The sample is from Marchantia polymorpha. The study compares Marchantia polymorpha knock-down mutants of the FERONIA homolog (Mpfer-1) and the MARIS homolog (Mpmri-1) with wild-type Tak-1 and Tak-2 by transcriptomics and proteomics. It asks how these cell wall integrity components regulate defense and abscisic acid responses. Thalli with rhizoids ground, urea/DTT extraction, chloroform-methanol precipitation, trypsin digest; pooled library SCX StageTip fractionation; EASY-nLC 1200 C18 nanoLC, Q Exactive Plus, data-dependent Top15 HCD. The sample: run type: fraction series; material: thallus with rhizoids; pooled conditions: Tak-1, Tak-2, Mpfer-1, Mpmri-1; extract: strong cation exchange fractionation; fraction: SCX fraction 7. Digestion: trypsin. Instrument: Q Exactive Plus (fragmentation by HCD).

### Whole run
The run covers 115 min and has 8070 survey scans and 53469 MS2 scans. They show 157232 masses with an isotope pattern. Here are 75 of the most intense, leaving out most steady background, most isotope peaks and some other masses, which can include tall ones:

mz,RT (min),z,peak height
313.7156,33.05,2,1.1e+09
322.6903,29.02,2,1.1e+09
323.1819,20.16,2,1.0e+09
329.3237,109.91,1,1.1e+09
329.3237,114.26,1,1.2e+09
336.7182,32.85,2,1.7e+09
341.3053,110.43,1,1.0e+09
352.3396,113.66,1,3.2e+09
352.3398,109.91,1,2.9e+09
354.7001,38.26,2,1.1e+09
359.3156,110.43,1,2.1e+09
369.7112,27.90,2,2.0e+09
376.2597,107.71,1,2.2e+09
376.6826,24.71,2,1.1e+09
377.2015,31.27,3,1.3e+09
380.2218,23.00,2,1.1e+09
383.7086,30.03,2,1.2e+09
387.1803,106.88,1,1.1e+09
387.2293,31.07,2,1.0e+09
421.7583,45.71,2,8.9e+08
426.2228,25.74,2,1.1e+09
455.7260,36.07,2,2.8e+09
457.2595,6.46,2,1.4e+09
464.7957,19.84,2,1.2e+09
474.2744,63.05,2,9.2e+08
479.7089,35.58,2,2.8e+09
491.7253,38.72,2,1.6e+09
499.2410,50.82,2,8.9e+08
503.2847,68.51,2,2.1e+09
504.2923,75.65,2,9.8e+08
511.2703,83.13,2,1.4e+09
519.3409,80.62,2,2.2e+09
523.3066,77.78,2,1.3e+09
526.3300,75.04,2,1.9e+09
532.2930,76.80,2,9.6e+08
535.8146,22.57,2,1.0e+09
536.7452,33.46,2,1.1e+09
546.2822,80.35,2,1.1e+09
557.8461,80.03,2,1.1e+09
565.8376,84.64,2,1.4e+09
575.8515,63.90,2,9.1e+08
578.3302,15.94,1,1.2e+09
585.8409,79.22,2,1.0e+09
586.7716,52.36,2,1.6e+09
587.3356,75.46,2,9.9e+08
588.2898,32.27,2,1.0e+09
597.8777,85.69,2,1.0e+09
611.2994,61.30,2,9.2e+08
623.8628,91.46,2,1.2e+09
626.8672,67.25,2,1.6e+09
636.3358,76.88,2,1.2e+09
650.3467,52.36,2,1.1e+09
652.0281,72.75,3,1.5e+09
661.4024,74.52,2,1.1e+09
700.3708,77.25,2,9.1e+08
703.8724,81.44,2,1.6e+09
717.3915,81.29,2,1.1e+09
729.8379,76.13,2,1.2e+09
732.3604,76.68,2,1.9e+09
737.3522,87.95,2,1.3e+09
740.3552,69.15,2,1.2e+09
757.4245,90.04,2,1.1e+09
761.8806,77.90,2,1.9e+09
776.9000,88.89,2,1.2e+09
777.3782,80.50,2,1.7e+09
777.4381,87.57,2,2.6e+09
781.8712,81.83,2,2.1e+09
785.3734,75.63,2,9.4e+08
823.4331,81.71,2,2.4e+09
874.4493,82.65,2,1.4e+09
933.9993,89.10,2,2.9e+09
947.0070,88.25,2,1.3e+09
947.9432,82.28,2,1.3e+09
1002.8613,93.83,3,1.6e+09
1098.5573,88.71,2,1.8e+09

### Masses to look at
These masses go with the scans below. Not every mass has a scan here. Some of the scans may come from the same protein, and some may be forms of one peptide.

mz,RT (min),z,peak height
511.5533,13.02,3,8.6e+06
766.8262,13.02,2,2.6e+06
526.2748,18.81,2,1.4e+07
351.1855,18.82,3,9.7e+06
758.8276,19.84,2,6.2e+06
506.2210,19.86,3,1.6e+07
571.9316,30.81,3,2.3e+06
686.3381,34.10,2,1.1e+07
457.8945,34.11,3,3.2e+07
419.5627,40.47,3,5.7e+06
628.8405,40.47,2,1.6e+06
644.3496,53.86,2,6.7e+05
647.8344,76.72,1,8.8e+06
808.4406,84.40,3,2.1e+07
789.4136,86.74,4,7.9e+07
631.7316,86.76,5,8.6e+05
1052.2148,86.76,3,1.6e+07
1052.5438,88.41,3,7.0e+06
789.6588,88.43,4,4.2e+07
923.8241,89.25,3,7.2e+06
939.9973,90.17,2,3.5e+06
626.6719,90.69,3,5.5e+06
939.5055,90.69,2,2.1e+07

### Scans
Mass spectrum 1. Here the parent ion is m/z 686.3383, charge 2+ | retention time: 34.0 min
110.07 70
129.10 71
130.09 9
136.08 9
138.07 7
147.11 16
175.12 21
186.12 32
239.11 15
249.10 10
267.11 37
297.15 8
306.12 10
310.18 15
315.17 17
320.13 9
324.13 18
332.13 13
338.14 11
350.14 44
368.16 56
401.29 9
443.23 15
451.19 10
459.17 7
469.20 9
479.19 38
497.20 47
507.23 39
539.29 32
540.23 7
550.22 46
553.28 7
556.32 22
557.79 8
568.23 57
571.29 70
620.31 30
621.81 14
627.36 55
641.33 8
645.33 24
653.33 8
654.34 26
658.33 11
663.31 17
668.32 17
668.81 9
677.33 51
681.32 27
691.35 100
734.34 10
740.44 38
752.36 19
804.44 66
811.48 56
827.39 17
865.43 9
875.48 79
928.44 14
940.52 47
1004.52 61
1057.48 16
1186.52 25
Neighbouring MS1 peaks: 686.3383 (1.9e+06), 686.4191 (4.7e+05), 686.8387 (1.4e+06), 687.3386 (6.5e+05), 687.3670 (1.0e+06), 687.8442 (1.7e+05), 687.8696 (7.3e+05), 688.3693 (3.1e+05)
Potential peptides: {"ETHEAIAIAM[+15.9949]NR": "confident"}
Identified fragments: y1 = 175.12, y4 = 507.23, y5 = 620.31, y6 = 691.35, y7 = 804.44, y8 = 875.48, y9 = 1004.52, y10++ = 571.29, y11++ = 621.81, b3 = 368.16, b4 = 497.20, b5 = 568.23, b6 = 681.32, b7 = 752.36, b8 = 865.43, y4-CH4SO = 443.23, y5-CH4SO = 556.32, y6-CH4SO = 627.36, y7-CH4SO = 740.44, y8-CH4SO = 811.48, y9-CH4SO = 940.52, y10-CH4SO++ = 539.29, b3-H2O = 350.14, b4-H2O = 479.19, b5-H2O = 550.22, b6-H2O = 663.31, b7-H2O = 734.34, a4 = 469.20, p-CH4SO++ = 654.34, p-H2O++ = 677.33, int. TH = 239.11, int. HE-H2O = 249.10, int. HE = 267.11, int. HEA-H2O = 320.13, int. HEA = 338.14, immonium H = 110.07

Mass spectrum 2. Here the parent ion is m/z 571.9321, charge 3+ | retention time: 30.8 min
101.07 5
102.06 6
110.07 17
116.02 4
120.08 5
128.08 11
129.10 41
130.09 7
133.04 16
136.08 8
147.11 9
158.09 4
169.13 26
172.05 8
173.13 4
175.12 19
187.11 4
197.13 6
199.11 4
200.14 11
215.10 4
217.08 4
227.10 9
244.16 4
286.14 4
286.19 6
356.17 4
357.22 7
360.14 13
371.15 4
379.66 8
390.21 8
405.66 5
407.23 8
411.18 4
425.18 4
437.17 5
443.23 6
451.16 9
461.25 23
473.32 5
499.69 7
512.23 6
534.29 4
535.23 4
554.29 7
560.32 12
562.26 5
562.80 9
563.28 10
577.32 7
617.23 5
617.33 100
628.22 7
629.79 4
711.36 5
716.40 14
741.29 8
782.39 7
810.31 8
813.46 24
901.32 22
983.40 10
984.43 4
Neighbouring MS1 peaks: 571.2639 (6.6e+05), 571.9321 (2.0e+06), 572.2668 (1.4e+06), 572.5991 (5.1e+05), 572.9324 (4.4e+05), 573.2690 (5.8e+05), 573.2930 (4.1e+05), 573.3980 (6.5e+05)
Potential peptides: {"IC[+57.0215]HTNN[+0.9840]C[+57.0215]PVGVASQR": "tentative", "IC[+57.0215]HTN[+0.9840]NC[+57.0215]PVGVASQR": "tentative"}
Identified fragments (first sequence): y1 = 175.12, y3 = 390.21, y4 = 461.25, y5 = 560.32, y6 = 617.33, y7 = 716.40, y8 = 813.46, y8++ = 407.23, b3 = 411.18, b4 = 512.23, b6 = 741.29, b6++ = 371.15, b7 = 901.32, b7++ = 451.16, b8++ = 499.69, y1-NH3 = 158.09, y4-H2O = 443.23, int. PV-CO = 169.13, int. PV = 197.13, immonium Q = 101.07, immonium H = 110.07, immonium C(cam) = 133.04

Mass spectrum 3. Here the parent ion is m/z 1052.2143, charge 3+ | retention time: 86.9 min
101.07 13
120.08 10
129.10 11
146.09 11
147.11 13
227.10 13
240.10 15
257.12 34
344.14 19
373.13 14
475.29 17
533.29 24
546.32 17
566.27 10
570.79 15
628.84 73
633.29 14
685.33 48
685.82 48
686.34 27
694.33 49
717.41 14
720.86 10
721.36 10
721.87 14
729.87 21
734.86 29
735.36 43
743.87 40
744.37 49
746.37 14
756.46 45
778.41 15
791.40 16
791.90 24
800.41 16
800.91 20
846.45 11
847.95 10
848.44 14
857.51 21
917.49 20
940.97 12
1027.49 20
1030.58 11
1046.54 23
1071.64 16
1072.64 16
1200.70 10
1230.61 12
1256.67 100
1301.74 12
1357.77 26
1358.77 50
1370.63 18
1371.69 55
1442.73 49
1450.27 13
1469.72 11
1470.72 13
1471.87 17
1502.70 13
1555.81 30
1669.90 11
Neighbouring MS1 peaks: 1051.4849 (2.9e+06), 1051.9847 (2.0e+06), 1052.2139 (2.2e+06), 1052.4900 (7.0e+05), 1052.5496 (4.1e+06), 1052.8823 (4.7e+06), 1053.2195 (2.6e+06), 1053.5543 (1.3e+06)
Potential peptides: {"QQPVHSNGPVLDDVILADPEIAEAIKEEK": "fairly confident"}
Identified fragments: y1 = 147.11, y4 = 533.29, y6 = 717.41, y7 = 846.45, y8 = 917.49, y9 = 1030.58, y11 = 1256.67, y11++ = 628.84, y12 = 1371.69, y13 = 1442.73, y13++ = 721.87, y14 = 1555.81, y14++ = 778.41, b2 = 257.12, b13++ = 694.33, b14++ = 743.87, b15++ = 800.41, y1-H2O = 129.10, b2-NH3 = 240.10, b10-NH3 = 1027.49, b11-NH3++ = 570.79, b13-NH3 = 1370.63, b13-H2O++ = 685.33, b13-NH3++ = 685.82, b14-H2O++ = 734.86, b14-NH3++ = 735.36, b15-H2O++ = 791.40, b15-NH3++ = 791.90, b16-H2O++ = 847.95, b16-NH3++ = 848.44, b18-H2O++ = 940.97, a1 = 101.07, p-NH3+++ = 1046.54, int. PE = 227.10, int. LDD = 344.14, b14++ isotope = 744.37, b15++ isotope = 800.91

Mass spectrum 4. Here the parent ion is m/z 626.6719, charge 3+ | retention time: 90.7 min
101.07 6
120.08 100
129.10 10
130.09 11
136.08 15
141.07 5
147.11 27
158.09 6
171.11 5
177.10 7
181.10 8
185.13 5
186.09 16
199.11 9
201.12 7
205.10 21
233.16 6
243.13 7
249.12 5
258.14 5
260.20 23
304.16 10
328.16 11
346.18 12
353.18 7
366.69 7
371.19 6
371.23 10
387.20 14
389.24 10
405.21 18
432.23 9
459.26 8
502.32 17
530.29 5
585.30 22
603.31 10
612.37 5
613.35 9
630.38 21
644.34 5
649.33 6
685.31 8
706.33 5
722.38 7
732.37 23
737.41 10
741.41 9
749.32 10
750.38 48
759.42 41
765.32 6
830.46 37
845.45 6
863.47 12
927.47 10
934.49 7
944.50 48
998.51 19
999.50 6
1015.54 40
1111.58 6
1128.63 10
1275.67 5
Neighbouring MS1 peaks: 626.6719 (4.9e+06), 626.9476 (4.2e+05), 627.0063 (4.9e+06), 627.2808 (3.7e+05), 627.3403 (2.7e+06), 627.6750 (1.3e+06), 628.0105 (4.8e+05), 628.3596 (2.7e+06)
Potential peptides: {"FGVTPTFLANAEQLEIK": "confident"}
Identified fragments: y1 = 147.11, y2 = 260.20, y3 = 389.24, y4 = 502.32, y5 = 630.38, y6 = 759.42, y7 = 830.46, y8 = 944.50, y9 = 1015.54, y10 = 1128.63, y13++ = 737.41, b2 = 205.10, b3 = 304.16, b4 = 405.21, b6 = 603.31, b7 = 750.38, b8 = 863.47, b9 = 934.49, y1-H2O = 129.10, y1-NH3 = 130.09, y3-H2O = 371.23, y5-H2O = 612.37, y5-NH3 = 613.35, y6-H2O = 741.41, y8-NH3 = 927.47, y9-NH3 = 998.51, b4-H2O = 387.20, b6-H2O = 585.30, b7-H2O = 732.37, b8-H2O = 845.45, a2 = 177.10, a7 = 722.38, int. AN-CO = 158.09, int. TP-CO = 171.11, int. TP-H2O = 181.10, int. LA = 185.13, int. AN = 186.09, int. TP = 199.11, int. VT = 201.12, int. LE = 243.13, int. TF = 249.12, int. GVT = 258.14, int. PTF-H2O = 328.16, int. PTF = 346.18, int. EQL-H2O = 353.18, int. EQL = 371.19, int. PTFL = 459.26, int. PTFLA = 530.29, int. PTFLAN = 644.34, immonium Q = 101.07, immonium F = 120.08

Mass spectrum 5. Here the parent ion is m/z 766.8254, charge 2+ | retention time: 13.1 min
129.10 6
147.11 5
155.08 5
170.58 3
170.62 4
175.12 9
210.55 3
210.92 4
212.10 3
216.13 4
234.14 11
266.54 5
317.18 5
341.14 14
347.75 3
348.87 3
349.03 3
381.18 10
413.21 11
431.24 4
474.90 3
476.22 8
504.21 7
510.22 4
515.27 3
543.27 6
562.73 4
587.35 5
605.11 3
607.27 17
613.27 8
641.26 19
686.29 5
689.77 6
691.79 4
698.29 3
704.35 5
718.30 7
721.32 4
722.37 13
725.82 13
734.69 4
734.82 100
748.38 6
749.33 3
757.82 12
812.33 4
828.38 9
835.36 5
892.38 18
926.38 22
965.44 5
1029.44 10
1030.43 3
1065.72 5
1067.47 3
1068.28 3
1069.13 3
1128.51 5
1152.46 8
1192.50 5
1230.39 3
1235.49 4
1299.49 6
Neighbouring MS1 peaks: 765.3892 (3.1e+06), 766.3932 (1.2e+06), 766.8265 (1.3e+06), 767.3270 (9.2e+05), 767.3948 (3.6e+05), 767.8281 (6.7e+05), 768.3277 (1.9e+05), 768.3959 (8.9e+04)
Potential peptides: {"PGGEYHGNNPEM[+15.9949]SK": "confident"}
Identified fragments: y1 = 147.11, y2 = 234.14, y3 = 381.18, y4 = 510.22, y5 = 607.27, y6 = 721.32, y7 = 835.36, y8 = 892.38, y9 = 1029.44, y10 = 1192.50, y13++ = 718.30, b2 = 155.08, b3 = 212.10, b4 = 341.14, b5 = 504.21, b6 = 641.26, b7 = 698.29, b8 = 812.33, b9 = 926.38, b11 = 1152.46, b12 = 1299.49, y1-H2O = 129.10, y2-H2O = 216.13, y3-CH4SO = 317.18, y5-CH4SO = 543.27, y8-CH4SO = 828.38, y9-CH4SO = 965.44, y10-CH4SO = 1128.51, y13-CH4SO++ = 686.29, a5 = 476.22, a6 = 613.27, p-CH4SO++ = 734.82, p-H2O++ = 757.82

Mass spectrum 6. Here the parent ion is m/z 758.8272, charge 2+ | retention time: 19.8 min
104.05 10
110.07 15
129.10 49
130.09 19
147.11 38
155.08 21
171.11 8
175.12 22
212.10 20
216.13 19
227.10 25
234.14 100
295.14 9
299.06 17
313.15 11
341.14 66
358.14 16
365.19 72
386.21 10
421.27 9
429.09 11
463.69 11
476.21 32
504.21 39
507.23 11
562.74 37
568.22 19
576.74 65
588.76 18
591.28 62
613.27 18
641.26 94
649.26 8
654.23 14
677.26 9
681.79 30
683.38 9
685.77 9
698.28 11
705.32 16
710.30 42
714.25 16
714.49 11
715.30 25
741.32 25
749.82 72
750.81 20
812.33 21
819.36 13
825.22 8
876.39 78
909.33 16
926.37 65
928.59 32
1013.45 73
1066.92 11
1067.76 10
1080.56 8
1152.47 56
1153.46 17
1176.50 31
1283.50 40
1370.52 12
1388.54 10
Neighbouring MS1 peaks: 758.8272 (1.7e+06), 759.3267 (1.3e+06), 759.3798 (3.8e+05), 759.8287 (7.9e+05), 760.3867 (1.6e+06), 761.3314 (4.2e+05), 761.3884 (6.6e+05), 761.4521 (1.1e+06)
Relative to scan 5, this peptide measures about 16.00 Da lighter. Recurring here: scan 5's b5, b6, b7, b8, b9, b11, y1 and y2. Moved by the same mass: that scan's b12 to 1283.50, y3 to 365.19, y5 to 591.28, y6 to 705.32, y7 to 819.36.
Potential peptides: {"PGGEYHGNNPEMSK": "confident"}
Identified fragments: y1 = 147.11, y2 = 234.14, y3 = 365.19, y5 = 591.28, y6 = 705.32, y7 = 819.36, y8 = 876.39, y9 = 1013.45, y9++ = 507.23, y10 = 1176.50, y10++ = 588.76, y12++ = 681.79, y13++ = 710.30, b2 = 155.08, b3 = 212.10, b4 = 341.14, b5 = 504.21, b6 = 641.26, b7 = 698.28, b8 = 812.33, b9 = 926.37, b9++ = 463.69, b11 = 1152.47, b11++ = 576.74, b12 = 1283.50, b13 = 1370.52, b13++ = 685.77, y1-H2O = 129.10, y1-NH3 = 130.09, y2-H2O = 216.13, y4-H2O = 476.21, b9-NH3 = 909.33, b11-NH3++ = 568.22, b13-NH3++ = 677.26, a4 = 313.15, a6 = 613.27, p-H2O++ = 749.82, int. PE = 227.10, int. PEM = 358.14, immonium M = 104.05, immonium H = 110.07

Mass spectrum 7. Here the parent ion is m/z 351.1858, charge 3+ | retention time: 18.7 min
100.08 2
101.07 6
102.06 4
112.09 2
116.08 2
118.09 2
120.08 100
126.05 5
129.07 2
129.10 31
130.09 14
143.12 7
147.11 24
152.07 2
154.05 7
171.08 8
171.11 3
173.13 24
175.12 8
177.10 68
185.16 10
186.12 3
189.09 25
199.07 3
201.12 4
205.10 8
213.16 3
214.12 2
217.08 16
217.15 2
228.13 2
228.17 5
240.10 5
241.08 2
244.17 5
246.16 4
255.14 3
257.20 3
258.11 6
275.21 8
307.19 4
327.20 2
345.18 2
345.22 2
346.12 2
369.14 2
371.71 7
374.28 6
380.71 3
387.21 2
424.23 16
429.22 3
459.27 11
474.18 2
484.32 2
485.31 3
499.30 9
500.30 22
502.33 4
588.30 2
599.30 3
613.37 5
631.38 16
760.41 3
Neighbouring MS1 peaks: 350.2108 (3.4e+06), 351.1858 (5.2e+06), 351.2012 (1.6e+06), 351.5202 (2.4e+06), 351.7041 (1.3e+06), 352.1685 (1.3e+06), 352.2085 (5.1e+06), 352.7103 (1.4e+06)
Potential peptides: {"GFSEEQVKK": "confident"}
Identified fragments: y1 = 147.11, y2 = 275.21, y3 = 374.28, y4 = 502.33, y5 = 631.38, y6 = 760.41, y6++ = 380.71, y7++ = 424.23, b2 = 205.10, y1-H2O = 129.10, y1-NH3 = 130.09, y2-H2O = 257.20, y4-H2O = 484.32, y4-NH3 = 485.31, y5-H2O = 613.37, y5-H2O++ = 307.19, y6-H2O++ = 371.71, a2 = 177.10, p-H2O+++ = 345.18, int. SE-CO = 189.09, int. SE-H2O = 199.07, int. SE = 217.08, int. QV = 228.13, int. VK = 228.17, int. EQ-H2O = 240.10, int. EQ = 258.11, int. SEE = 346.12, int. SEEQ = 474.18, immonium Q = 101.07, immonium E = 102.06, immonium F = 120.08

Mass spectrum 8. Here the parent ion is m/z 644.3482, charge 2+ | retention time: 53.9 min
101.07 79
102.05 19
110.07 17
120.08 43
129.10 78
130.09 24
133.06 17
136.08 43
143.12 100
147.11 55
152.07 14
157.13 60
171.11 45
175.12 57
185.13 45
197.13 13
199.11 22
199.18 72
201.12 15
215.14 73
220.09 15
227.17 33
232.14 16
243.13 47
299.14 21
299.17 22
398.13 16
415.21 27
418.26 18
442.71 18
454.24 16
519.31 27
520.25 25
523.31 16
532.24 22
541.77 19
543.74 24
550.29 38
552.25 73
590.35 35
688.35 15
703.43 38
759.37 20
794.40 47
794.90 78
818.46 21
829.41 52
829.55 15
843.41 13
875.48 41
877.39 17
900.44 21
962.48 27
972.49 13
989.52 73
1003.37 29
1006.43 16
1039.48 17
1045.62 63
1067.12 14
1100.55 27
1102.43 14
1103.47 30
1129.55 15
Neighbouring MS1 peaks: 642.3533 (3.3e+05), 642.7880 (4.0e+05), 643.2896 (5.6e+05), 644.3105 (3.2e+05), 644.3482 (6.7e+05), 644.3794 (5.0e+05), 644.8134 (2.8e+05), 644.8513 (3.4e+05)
Potential peptides: {"GLQNGDLATSAIK": "confident"}
Identified fragments: y1 = 147.11, y4 = 418.26, y5 = 519.31, y6 = 590.35, y7 = 703.43, y8 = 818.46, y9 = 875.48, y10 = 989.52, b2 = 171.11, b3 = 299.17, y1-H2O = 129.10, y1-NH3 = 130.09, y10-NH3 = 972.49, y11-NH3 = 1100.55, y11-H2O++ = 550.29, a2 = 143.12, immonium Q = 101.07

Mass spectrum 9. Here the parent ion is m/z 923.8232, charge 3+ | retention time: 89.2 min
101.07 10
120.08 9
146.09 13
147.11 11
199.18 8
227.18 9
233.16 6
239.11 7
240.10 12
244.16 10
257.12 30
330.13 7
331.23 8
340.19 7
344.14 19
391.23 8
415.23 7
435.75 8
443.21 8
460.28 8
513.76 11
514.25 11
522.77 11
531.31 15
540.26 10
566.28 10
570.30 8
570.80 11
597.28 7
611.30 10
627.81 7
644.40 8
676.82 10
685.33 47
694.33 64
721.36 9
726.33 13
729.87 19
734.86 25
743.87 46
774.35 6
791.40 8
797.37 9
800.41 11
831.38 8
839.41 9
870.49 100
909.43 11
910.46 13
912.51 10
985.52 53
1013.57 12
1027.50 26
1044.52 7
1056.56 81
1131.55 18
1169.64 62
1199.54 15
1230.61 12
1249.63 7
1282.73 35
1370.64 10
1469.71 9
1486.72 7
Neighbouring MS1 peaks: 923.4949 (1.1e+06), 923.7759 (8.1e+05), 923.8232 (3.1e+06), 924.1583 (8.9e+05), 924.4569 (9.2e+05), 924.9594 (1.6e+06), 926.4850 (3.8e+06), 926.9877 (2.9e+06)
Potential peptides: {"QQPVHSNGPVLDDVILADPEIAEAIK selected as M+1": "confident"}
Identified fragments: y1 = 147.11, y3 = 331.23, y4 = 460.28, y5 = 531.31, y6 = 644.40, y8 = 870.49, y8++ = 435.75, y9 = 985.52, y10 = 1056.56, y11 = 1169.64, y12 = 1282.73, y17++ = 912.51, b2 = 257.12, b10 = 1044.52, b10++ = 522.77, b13++ = 694.33, b14 = 1486.72, b14++ = 743.87, b15++ = 800.41, b2-H2O = 239.11, b2-NH3 = 240.10, b7-NH3 = 774.35, b8-NH3 = 831.38, b10-NH3 = 1027.50, b10-H2O++ = 513.76, b10-NH3++ = 514.25, b11-H2O++ = 570.30, b11-NH3++ = 570.80, b12-H2O++ = 627.81, b13-NH3 = 1370.64, b13-H2O++ = 685.33, b14-NH3 = 1469.71, b14-H2O++ = 734.86, b15-H2O++ = 791.40, a1 = 101.07, int. IL-CO = 199.18, int. IL = 227.18, int. DDV = 330.13, int. PEI = 340.19, int. LDD = 344.14, int. VLDD = 443.21, int. PVLDD = 540.26, int. PEIAEA = 611.30

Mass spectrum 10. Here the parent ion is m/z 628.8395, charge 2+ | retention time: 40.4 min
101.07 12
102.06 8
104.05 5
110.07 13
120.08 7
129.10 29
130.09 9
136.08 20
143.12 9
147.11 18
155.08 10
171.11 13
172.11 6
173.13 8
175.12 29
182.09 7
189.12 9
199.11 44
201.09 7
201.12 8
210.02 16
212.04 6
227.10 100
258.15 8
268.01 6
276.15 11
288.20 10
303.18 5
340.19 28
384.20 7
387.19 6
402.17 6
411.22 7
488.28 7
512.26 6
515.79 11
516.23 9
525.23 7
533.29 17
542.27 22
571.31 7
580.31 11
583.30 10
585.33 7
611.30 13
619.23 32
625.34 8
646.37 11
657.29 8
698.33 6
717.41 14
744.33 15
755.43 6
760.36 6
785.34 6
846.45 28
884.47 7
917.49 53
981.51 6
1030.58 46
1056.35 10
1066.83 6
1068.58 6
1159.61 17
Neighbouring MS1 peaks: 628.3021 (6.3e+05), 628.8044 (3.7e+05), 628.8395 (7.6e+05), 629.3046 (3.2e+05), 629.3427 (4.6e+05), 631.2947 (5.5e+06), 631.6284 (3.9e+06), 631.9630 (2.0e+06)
Against scan 3, the neutral mass is about 1897.96 Da lighter. The peaks in common include that scan's y1, y4, y6, y7, y8 and y9.
Potential peptides: {"PEIAEAIKEEK": "confident"}
Identified fragments: y1 = 147.11, y2 = 276.15, y4 = 533.29, y5 = 646.37, y6 = 717.41, y7 = 846.45, y8 = 917.49, y9 = 1030.58, y9++ = 515.79, y10 = 1159.61, y10++ = 580.31, b2 = 227.10, b3 = 340.19, b4 = 411.22, b6 = 611.30, b9 = 981.51, y1-H2O = 129.10, y1-NH3 = 130.09, y2-H2O = 258.15, y3-H2O = 387.19, y10-H2O++ = 571.31, a2 = 199.11, int. AE = 201.09, immonium E = 102.06

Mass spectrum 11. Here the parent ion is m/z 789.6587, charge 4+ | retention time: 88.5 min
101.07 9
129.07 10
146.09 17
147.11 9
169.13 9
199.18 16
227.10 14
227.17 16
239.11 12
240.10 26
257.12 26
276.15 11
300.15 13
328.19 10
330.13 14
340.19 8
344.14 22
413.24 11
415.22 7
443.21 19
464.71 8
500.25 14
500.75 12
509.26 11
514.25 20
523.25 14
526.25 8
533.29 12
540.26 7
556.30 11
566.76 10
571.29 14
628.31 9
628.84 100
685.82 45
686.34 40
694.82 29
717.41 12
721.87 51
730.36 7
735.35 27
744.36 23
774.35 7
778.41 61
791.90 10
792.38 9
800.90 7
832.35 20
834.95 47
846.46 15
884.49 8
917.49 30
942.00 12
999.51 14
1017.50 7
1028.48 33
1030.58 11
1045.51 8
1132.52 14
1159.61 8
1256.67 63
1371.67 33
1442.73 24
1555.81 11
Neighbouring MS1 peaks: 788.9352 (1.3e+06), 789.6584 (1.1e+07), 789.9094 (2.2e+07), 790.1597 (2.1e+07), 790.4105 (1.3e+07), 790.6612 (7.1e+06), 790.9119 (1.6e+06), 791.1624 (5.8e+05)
Compared with scan 3, this peptide measures about 0.98 Da heavier. Recurring here: scan 3's y8, y9, y11, y11++, y13, y13++, y14 and y14++. Shifted by that mass, divided by the ion's charge: scan 3's b13++ to 694.82, b14++ to 744.36, b15++ to 800.90.
Potential peptides: {"QQPVHSN[+0.9840]GPVLDDVILADPEIAEAIKEEK": "fairly confident"}
Identified fragments: y1 = 147.11, y2 = 276.15, y4 = 533.29, y6 = 717.41, y7 = 846.46, y8 = 917.49, y9 = 1030.58, y10 = 1159.61, y11 = 1256.67, y11++ = 628.84, y13 = 1442.73, y13++ = 721.87, y14 = 1555.81, y14++ = 778.41, y15++ = 834.95, y16++ = 884.49, y17++ = 942.00, y18++ = 999.51, b2 = 257.12, b10 = 1045.51, b10++ = 523.25, b13++ = 694.82, b14++ = 744.36, b15++ = 800.90, y7-NH3++ = 415.22, b2-H2O = 239.11, b2-NH3 = 240.10, b7-H2O = 774.35, b8-NH3 = 832.35, b9-H2O++ = 464.71, b10-NH3 = 1028.48, b10-H2O++ = 514.25, b11-NH3++ = 571.29, b12-H2O++ = 628.31, b13-H2O++ = 685.82, b14-H2O++ = 735.35, b15-H2O++ = 791.90, b15-NH3++ = 792.38, a1 = 101.07, int. IL-CO = 199.18, int. PE = 227.10, int. IL = 227.17, int. LAD = 300.15, int. VLD = 328.19, int. DDV = 330.13, int. PEI = 340.19, int. LDD = 344.14, int. ILAD = 413.24, int. VLDD = 443.21

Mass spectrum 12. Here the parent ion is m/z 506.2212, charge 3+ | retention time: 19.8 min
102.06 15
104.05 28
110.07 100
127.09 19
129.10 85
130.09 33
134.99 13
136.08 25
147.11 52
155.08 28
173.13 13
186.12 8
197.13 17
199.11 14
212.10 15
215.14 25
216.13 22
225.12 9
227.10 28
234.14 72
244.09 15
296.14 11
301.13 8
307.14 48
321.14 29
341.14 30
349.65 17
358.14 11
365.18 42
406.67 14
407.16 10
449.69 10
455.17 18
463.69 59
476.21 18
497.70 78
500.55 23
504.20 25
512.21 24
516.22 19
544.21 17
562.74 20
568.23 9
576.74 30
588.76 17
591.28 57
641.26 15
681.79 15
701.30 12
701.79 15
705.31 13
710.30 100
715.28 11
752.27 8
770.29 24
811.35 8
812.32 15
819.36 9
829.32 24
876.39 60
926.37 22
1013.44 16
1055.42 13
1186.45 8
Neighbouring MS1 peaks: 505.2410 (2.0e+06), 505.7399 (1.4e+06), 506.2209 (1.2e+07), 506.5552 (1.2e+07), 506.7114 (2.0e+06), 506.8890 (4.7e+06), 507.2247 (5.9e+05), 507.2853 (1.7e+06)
Same neutral mass as scan 6, in a different charge state and at about the same time. The peaks in common include that scan's y5, y6, y7, y8, y9, y10++, y12++ and y13++.
Potential peptides: {"PGGEYHGNNPEMSK": "confident"}
Identified fragments: y1 = 147.11, y2 = 234.14, y3 = 365.18, y5 = 591.28, y5++ = 296.14, y6 = 705.31, y7 = 819.36, y8 = 876.39, y9 = 1013.44, y10++ = 588.76, y12++ = 681.79, y13++ = 710.30, b2 = 155.08, b3 = 212.10, b4 = 341.14, b5 = 504.20, b6 = 641.26, b6++ = 321.14, b7++ = 349.65, b8 = 812.32, b8++ = 406.67, b9 = 926.37, b9++ = 463.69, b10++ = 512.21, b11++ = 576.74, y1-H2O = 129.10, y1-NH3 = 130.09, y2-H2O = 216.13, y4-H2O = 476.21, y13-H2O++ = 701.30, y13-NH3++ = 701.79, b9-NH3++ = 455.17, b11-NH3++ = 568.23, a2 = 127.09, p-NH3+++ = 500.55, int. PE-CO = 199.11, int. PE = 227.10, int. GGE = 244.09, int. YH = 301.13, int. PEM = 358.14, immonium E = 102.06, immonium M = 104.05, immonium H = 110.07, immonium Y = 136.08

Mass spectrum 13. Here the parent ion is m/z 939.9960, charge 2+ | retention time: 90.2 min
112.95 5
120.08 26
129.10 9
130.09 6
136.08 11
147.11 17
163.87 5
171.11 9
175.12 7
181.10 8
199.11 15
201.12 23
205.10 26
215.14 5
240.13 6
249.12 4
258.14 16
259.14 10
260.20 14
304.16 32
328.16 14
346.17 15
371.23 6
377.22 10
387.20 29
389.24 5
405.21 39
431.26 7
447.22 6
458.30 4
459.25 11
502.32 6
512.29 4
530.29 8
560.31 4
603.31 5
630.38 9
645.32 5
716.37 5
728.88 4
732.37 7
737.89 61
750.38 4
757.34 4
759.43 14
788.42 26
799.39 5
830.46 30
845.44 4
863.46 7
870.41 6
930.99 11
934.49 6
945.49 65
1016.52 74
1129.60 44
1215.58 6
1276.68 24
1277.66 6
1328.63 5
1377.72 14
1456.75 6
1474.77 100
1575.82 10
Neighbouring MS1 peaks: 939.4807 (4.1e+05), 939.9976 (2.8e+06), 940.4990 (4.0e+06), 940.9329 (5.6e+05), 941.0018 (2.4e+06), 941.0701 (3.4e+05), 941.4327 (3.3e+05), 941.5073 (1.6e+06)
Compared with scan 4, the neutral mass is about 0.98 Da heavier. Recurring here: that scan's b8, b9, y1, y2, y3, y5, y6 and y7. Moved by the same mass, divided by the ion's charge: that scan's y8 to 945.49, y9 to 1016.52, y10 to 1129.60, y13++ to 737.89.
Potential peptides: {"FGVTPTFLAN[+0.9840]AEQLEIK": "confident"}
Identified fragments: y1 = 147.11, y2 = 260.20, y3 = 389.24, y5 = 630.38, y6 = 759.43, y7 = 830.46, y8 = 945.49, y9 = 1016.52, y10 = 1129.60, y11 = 1276.68, y12 = 1377.72, y13 = 1474.77, y13++ = 737.89, y14 = 1575.82, y14++ = 788.42, b2 = 205.10, b3 = 304.16, b4 = 405.21, b6 = 603.31, b7 = 750.38, b8 = 863.46, b9 = 934.49, y1-H2O = 129.10, y1-NH3 = 130.09, y3-H2O = 371.23, y13-H2O = 1456.75, y13-H2O++ = 728.88, b4-H2O = 387.20, b7-H2O = 732.37, a4 = 377.22, p-H2O++ = 930.99, int. TP-CO = 171.11, int. TP-H2O = 181.10, int. TP = 199.11, int. VT = 201.12, int. GVT-H2O = 240.13, int. TF = 249.12, int. GVT = 258.14, int. PTF-H2O = 328.16, int. PTF = 346.17, int. TPTF = 447.22, int. PTFLA = 530.29, int. PTFLAN[+0.9840] = 645.32, immonium F = 120.08

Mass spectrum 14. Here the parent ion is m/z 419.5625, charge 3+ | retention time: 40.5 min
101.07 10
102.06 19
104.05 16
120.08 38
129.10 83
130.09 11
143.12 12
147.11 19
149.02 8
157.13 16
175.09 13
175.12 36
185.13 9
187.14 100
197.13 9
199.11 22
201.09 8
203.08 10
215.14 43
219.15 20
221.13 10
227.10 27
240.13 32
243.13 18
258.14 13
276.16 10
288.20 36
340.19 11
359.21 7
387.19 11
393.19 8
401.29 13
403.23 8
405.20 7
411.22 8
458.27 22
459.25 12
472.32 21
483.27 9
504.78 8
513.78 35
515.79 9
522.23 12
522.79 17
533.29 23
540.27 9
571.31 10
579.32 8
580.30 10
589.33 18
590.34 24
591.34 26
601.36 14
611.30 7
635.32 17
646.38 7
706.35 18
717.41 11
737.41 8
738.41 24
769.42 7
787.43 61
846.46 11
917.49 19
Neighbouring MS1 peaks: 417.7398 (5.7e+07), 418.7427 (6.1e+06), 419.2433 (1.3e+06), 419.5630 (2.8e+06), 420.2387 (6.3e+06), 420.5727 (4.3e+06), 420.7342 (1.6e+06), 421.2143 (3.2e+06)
The same neutral mass as scan 10, at another charge and at about the same time. Recurring here: scan 10's y1, y2, y4, y5, y6, y7, y8 and y9++.
Potential peptides: {"PEIAEAIKEEK": "confident"}
Identified fragments: y1 = 147.11, y2 = 276.16, y3 = 405.20, y4 = 533.29, y5 = 646.38, y6 = 717.41, y6++ = 359.21, y7 = 846.46, y8 = 917.49, y8++ = 459.25, y9++ = 515.79, b2 = 227.10, b3 = 340.19, b4 = 411.22, b5 = 540.27, b6 = 611.30, y1-H2O = 129.10, y1-NH3 = 130.09, y2-H2O = 258.14, y3-H2O = 387.19, y10-H2O++ = 571.31, a2 = 199.11, immonium E = 102.06

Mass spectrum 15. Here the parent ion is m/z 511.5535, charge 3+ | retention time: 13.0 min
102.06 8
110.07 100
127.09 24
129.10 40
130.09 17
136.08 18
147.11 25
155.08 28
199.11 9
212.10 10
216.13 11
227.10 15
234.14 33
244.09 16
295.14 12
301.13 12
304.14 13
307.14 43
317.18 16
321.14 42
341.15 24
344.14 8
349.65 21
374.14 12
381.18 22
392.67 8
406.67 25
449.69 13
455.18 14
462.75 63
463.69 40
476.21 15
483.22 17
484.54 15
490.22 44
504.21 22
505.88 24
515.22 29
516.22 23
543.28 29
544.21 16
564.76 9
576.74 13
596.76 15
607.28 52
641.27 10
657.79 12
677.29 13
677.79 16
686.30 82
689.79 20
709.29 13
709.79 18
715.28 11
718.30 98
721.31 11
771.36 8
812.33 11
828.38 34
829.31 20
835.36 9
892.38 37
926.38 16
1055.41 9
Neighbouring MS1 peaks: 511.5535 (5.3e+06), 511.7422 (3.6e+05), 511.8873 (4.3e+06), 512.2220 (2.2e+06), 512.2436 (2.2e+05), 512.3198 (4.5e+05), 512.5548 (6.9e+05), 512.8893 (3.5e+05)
The same neutral mass as scan 5, at another charge and at about the same time. Shared peaks include that scan's y1, y2, y3, y5, y6, y7, y8 and y13++.
Potential peptides: {"PGGEYHGNNPEM[+15.9949]SK": "confident"}
Identified fragments: y1 = 147.11, y2 = 234.14, y3 = 381.18, y5 = 607.28, y5++ = 304.14, y6 = 721.31, y7 = 835.36, y8 = 892.38, y9++ = 515.22, y10++ = 596.76, y12++ = 689.79, y13++ = 718.30, b2 = 155.08, b3 = 212.10, b4 = 341.15, b5 = 504.21, b6 = 641.27, b6++ = 321.14, b7++ = 349.65, b8 = 812.33, b8++ = 406.67, b9 = 926.38, b9++ = 463.69, b11++ = 576.74, y1-H2O = 129.10, y1-NH3 = 130.09, y2-H2O = 216.13, y3-CH4SO = 317.18, y5-CH4SO = 543.28, y5-H2O++ = 295.14, y7-CH4SO = 771.36, y8-CH4SO = 828.38, y9-CH4SO++ = 483.22, y10-CH4SO++ = 564.76, y12-CH4SO++ = 657.79, y13-CH4SO++ = 686.30, y13-H2O++ = 709.29, y13-NH3++ = 709.79, b9-NH3++ = 455.18, a2 = 127.09, a5 = 476.21, p-CH4SO+++ = 490.22, p-NH3+++ = 505.88, int. PE-CO = 199.11, int. PE = 227.10, int. GGE = 244.09, int. YH = 301.13, int. PEM[+15.9949] = 374.14, immonium E = 102.06, immonium H = 110.07, immonium Y = 136.08

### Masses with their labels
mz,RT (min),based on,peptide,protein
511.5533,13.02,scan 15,PGGEYHGNNPEM[+15.9949]SK,glutamate synthase (ferredoxin) (A0A176VWF3)
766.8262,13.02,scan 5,PGGEYHGNNPEM[+15.9949]SK,glutamate synthase (ferredoxin) (A0A176VWF3)
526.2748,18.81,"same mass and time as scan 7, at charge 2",GFSEEQVKK,glutamate synthase (ferredoxin) (A0A176VWF3)
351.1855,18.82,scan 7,GFSEEQVKK,glutamate synthase (ferredoxin) (A0A176VWF3)
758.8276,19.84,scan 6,PGGEYHGNNPEMSK,glutamate synthase (ferredoxin) (A0A176VWF3)
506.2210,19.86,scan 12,PGGEYHGNNPEMSK,glutamate synthase (ferredoxin) (A0A176VWF3)
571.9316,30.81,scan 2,IC[+57.0215]HTNN[+0.9840]C[+57.0215]PVGVASQR (site uncertain),glutamate synthase (ferredoxin) (A0A176VWF3)
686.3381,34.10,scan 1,ETHEAIAIAM[+15.9949]NR,glutamate synthase (ferredoxin) (A0A176VWF3)
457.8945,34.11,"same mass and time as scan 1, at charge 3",ETHEAIAIAM[+15.9949]NR,glutamate synthase (ferredoxin) (A0A176VWF3)
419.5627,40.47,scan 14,PEIAEAIKEEK,glutamate synthase (ferredoxin) (A0A176VWF3)
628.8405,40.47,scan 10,PEIAEAIKEEK,glutamate synthase (ferredoxin) (A0A176VWF3)
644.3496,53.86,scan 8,GLQNGDLATSAIK,glutamate synthase (ferredoxin) (A0A176VWF3)
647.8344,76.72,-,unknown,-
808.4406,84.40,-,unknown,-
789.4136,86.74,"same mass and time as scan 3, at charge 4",QQPVHSNGPVLDDVILADPEIAEAIKEEK,glutamate synthase (ferredoxin) (A0A176VWF3)
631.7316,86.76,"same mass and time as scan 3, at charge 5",QQPVHSNGPVLDDVILADPEIAEAIKEEK,glutamate synthase (ferredoxin) (A0A176VWF3)
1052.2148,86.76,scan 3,QQPVHSNGPVLDDVILADPEIAEAIKEEK,glutamate synthase (ferredoxin) (A0A176VWF3)
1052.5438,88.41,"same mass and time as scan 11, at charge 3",QQPVHSN[+0.9840]GPVLDDVILADPEIAEAIKEEK,glutamate synthase (ferredoxin) (A0A176VWF3)
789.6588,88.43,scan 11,QQPVHSN[+0.9840]GPVLDDVILADPEIAEAIKEEK,glutamate synthase (ferredoxin) (A0A176VWF3)
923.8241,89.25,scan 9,QQPVHSNGPVLDDVILADPEIAEAIK selected as M+1,glutamate synthase (ferredoxin) (A0A176VWF3)
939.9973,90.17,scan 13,FGVTPTFLAN[+0.9840]AEQLEIK,glutamate synthase (ferredoxin) (A0A176VWF3)
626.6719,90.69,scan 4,FGVTPTFLANAEQLEIK,glutamate synthase (ferredoxin) (A0A176VWF3)
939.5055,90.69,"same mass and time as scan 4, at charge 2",FGVTPTFLANAEQLEIK,glutamate synthase (ferredoxin) (A0A176VWF3)

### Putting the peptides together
- Scans 1, 2, 3, 4, 5, 6, 7, 8, 9, 10, 11, 12, 13, 14 and 15: 9 peptides of glutamate synthase (ferredoxin) (AXG93_3217s1470, A0A176VWF3). These scans cover residues 903-911, 922-935, 1005-1016, 1052-1064, 1071-1087, 1263-1277 and 1358-1386 of its 1641 residues.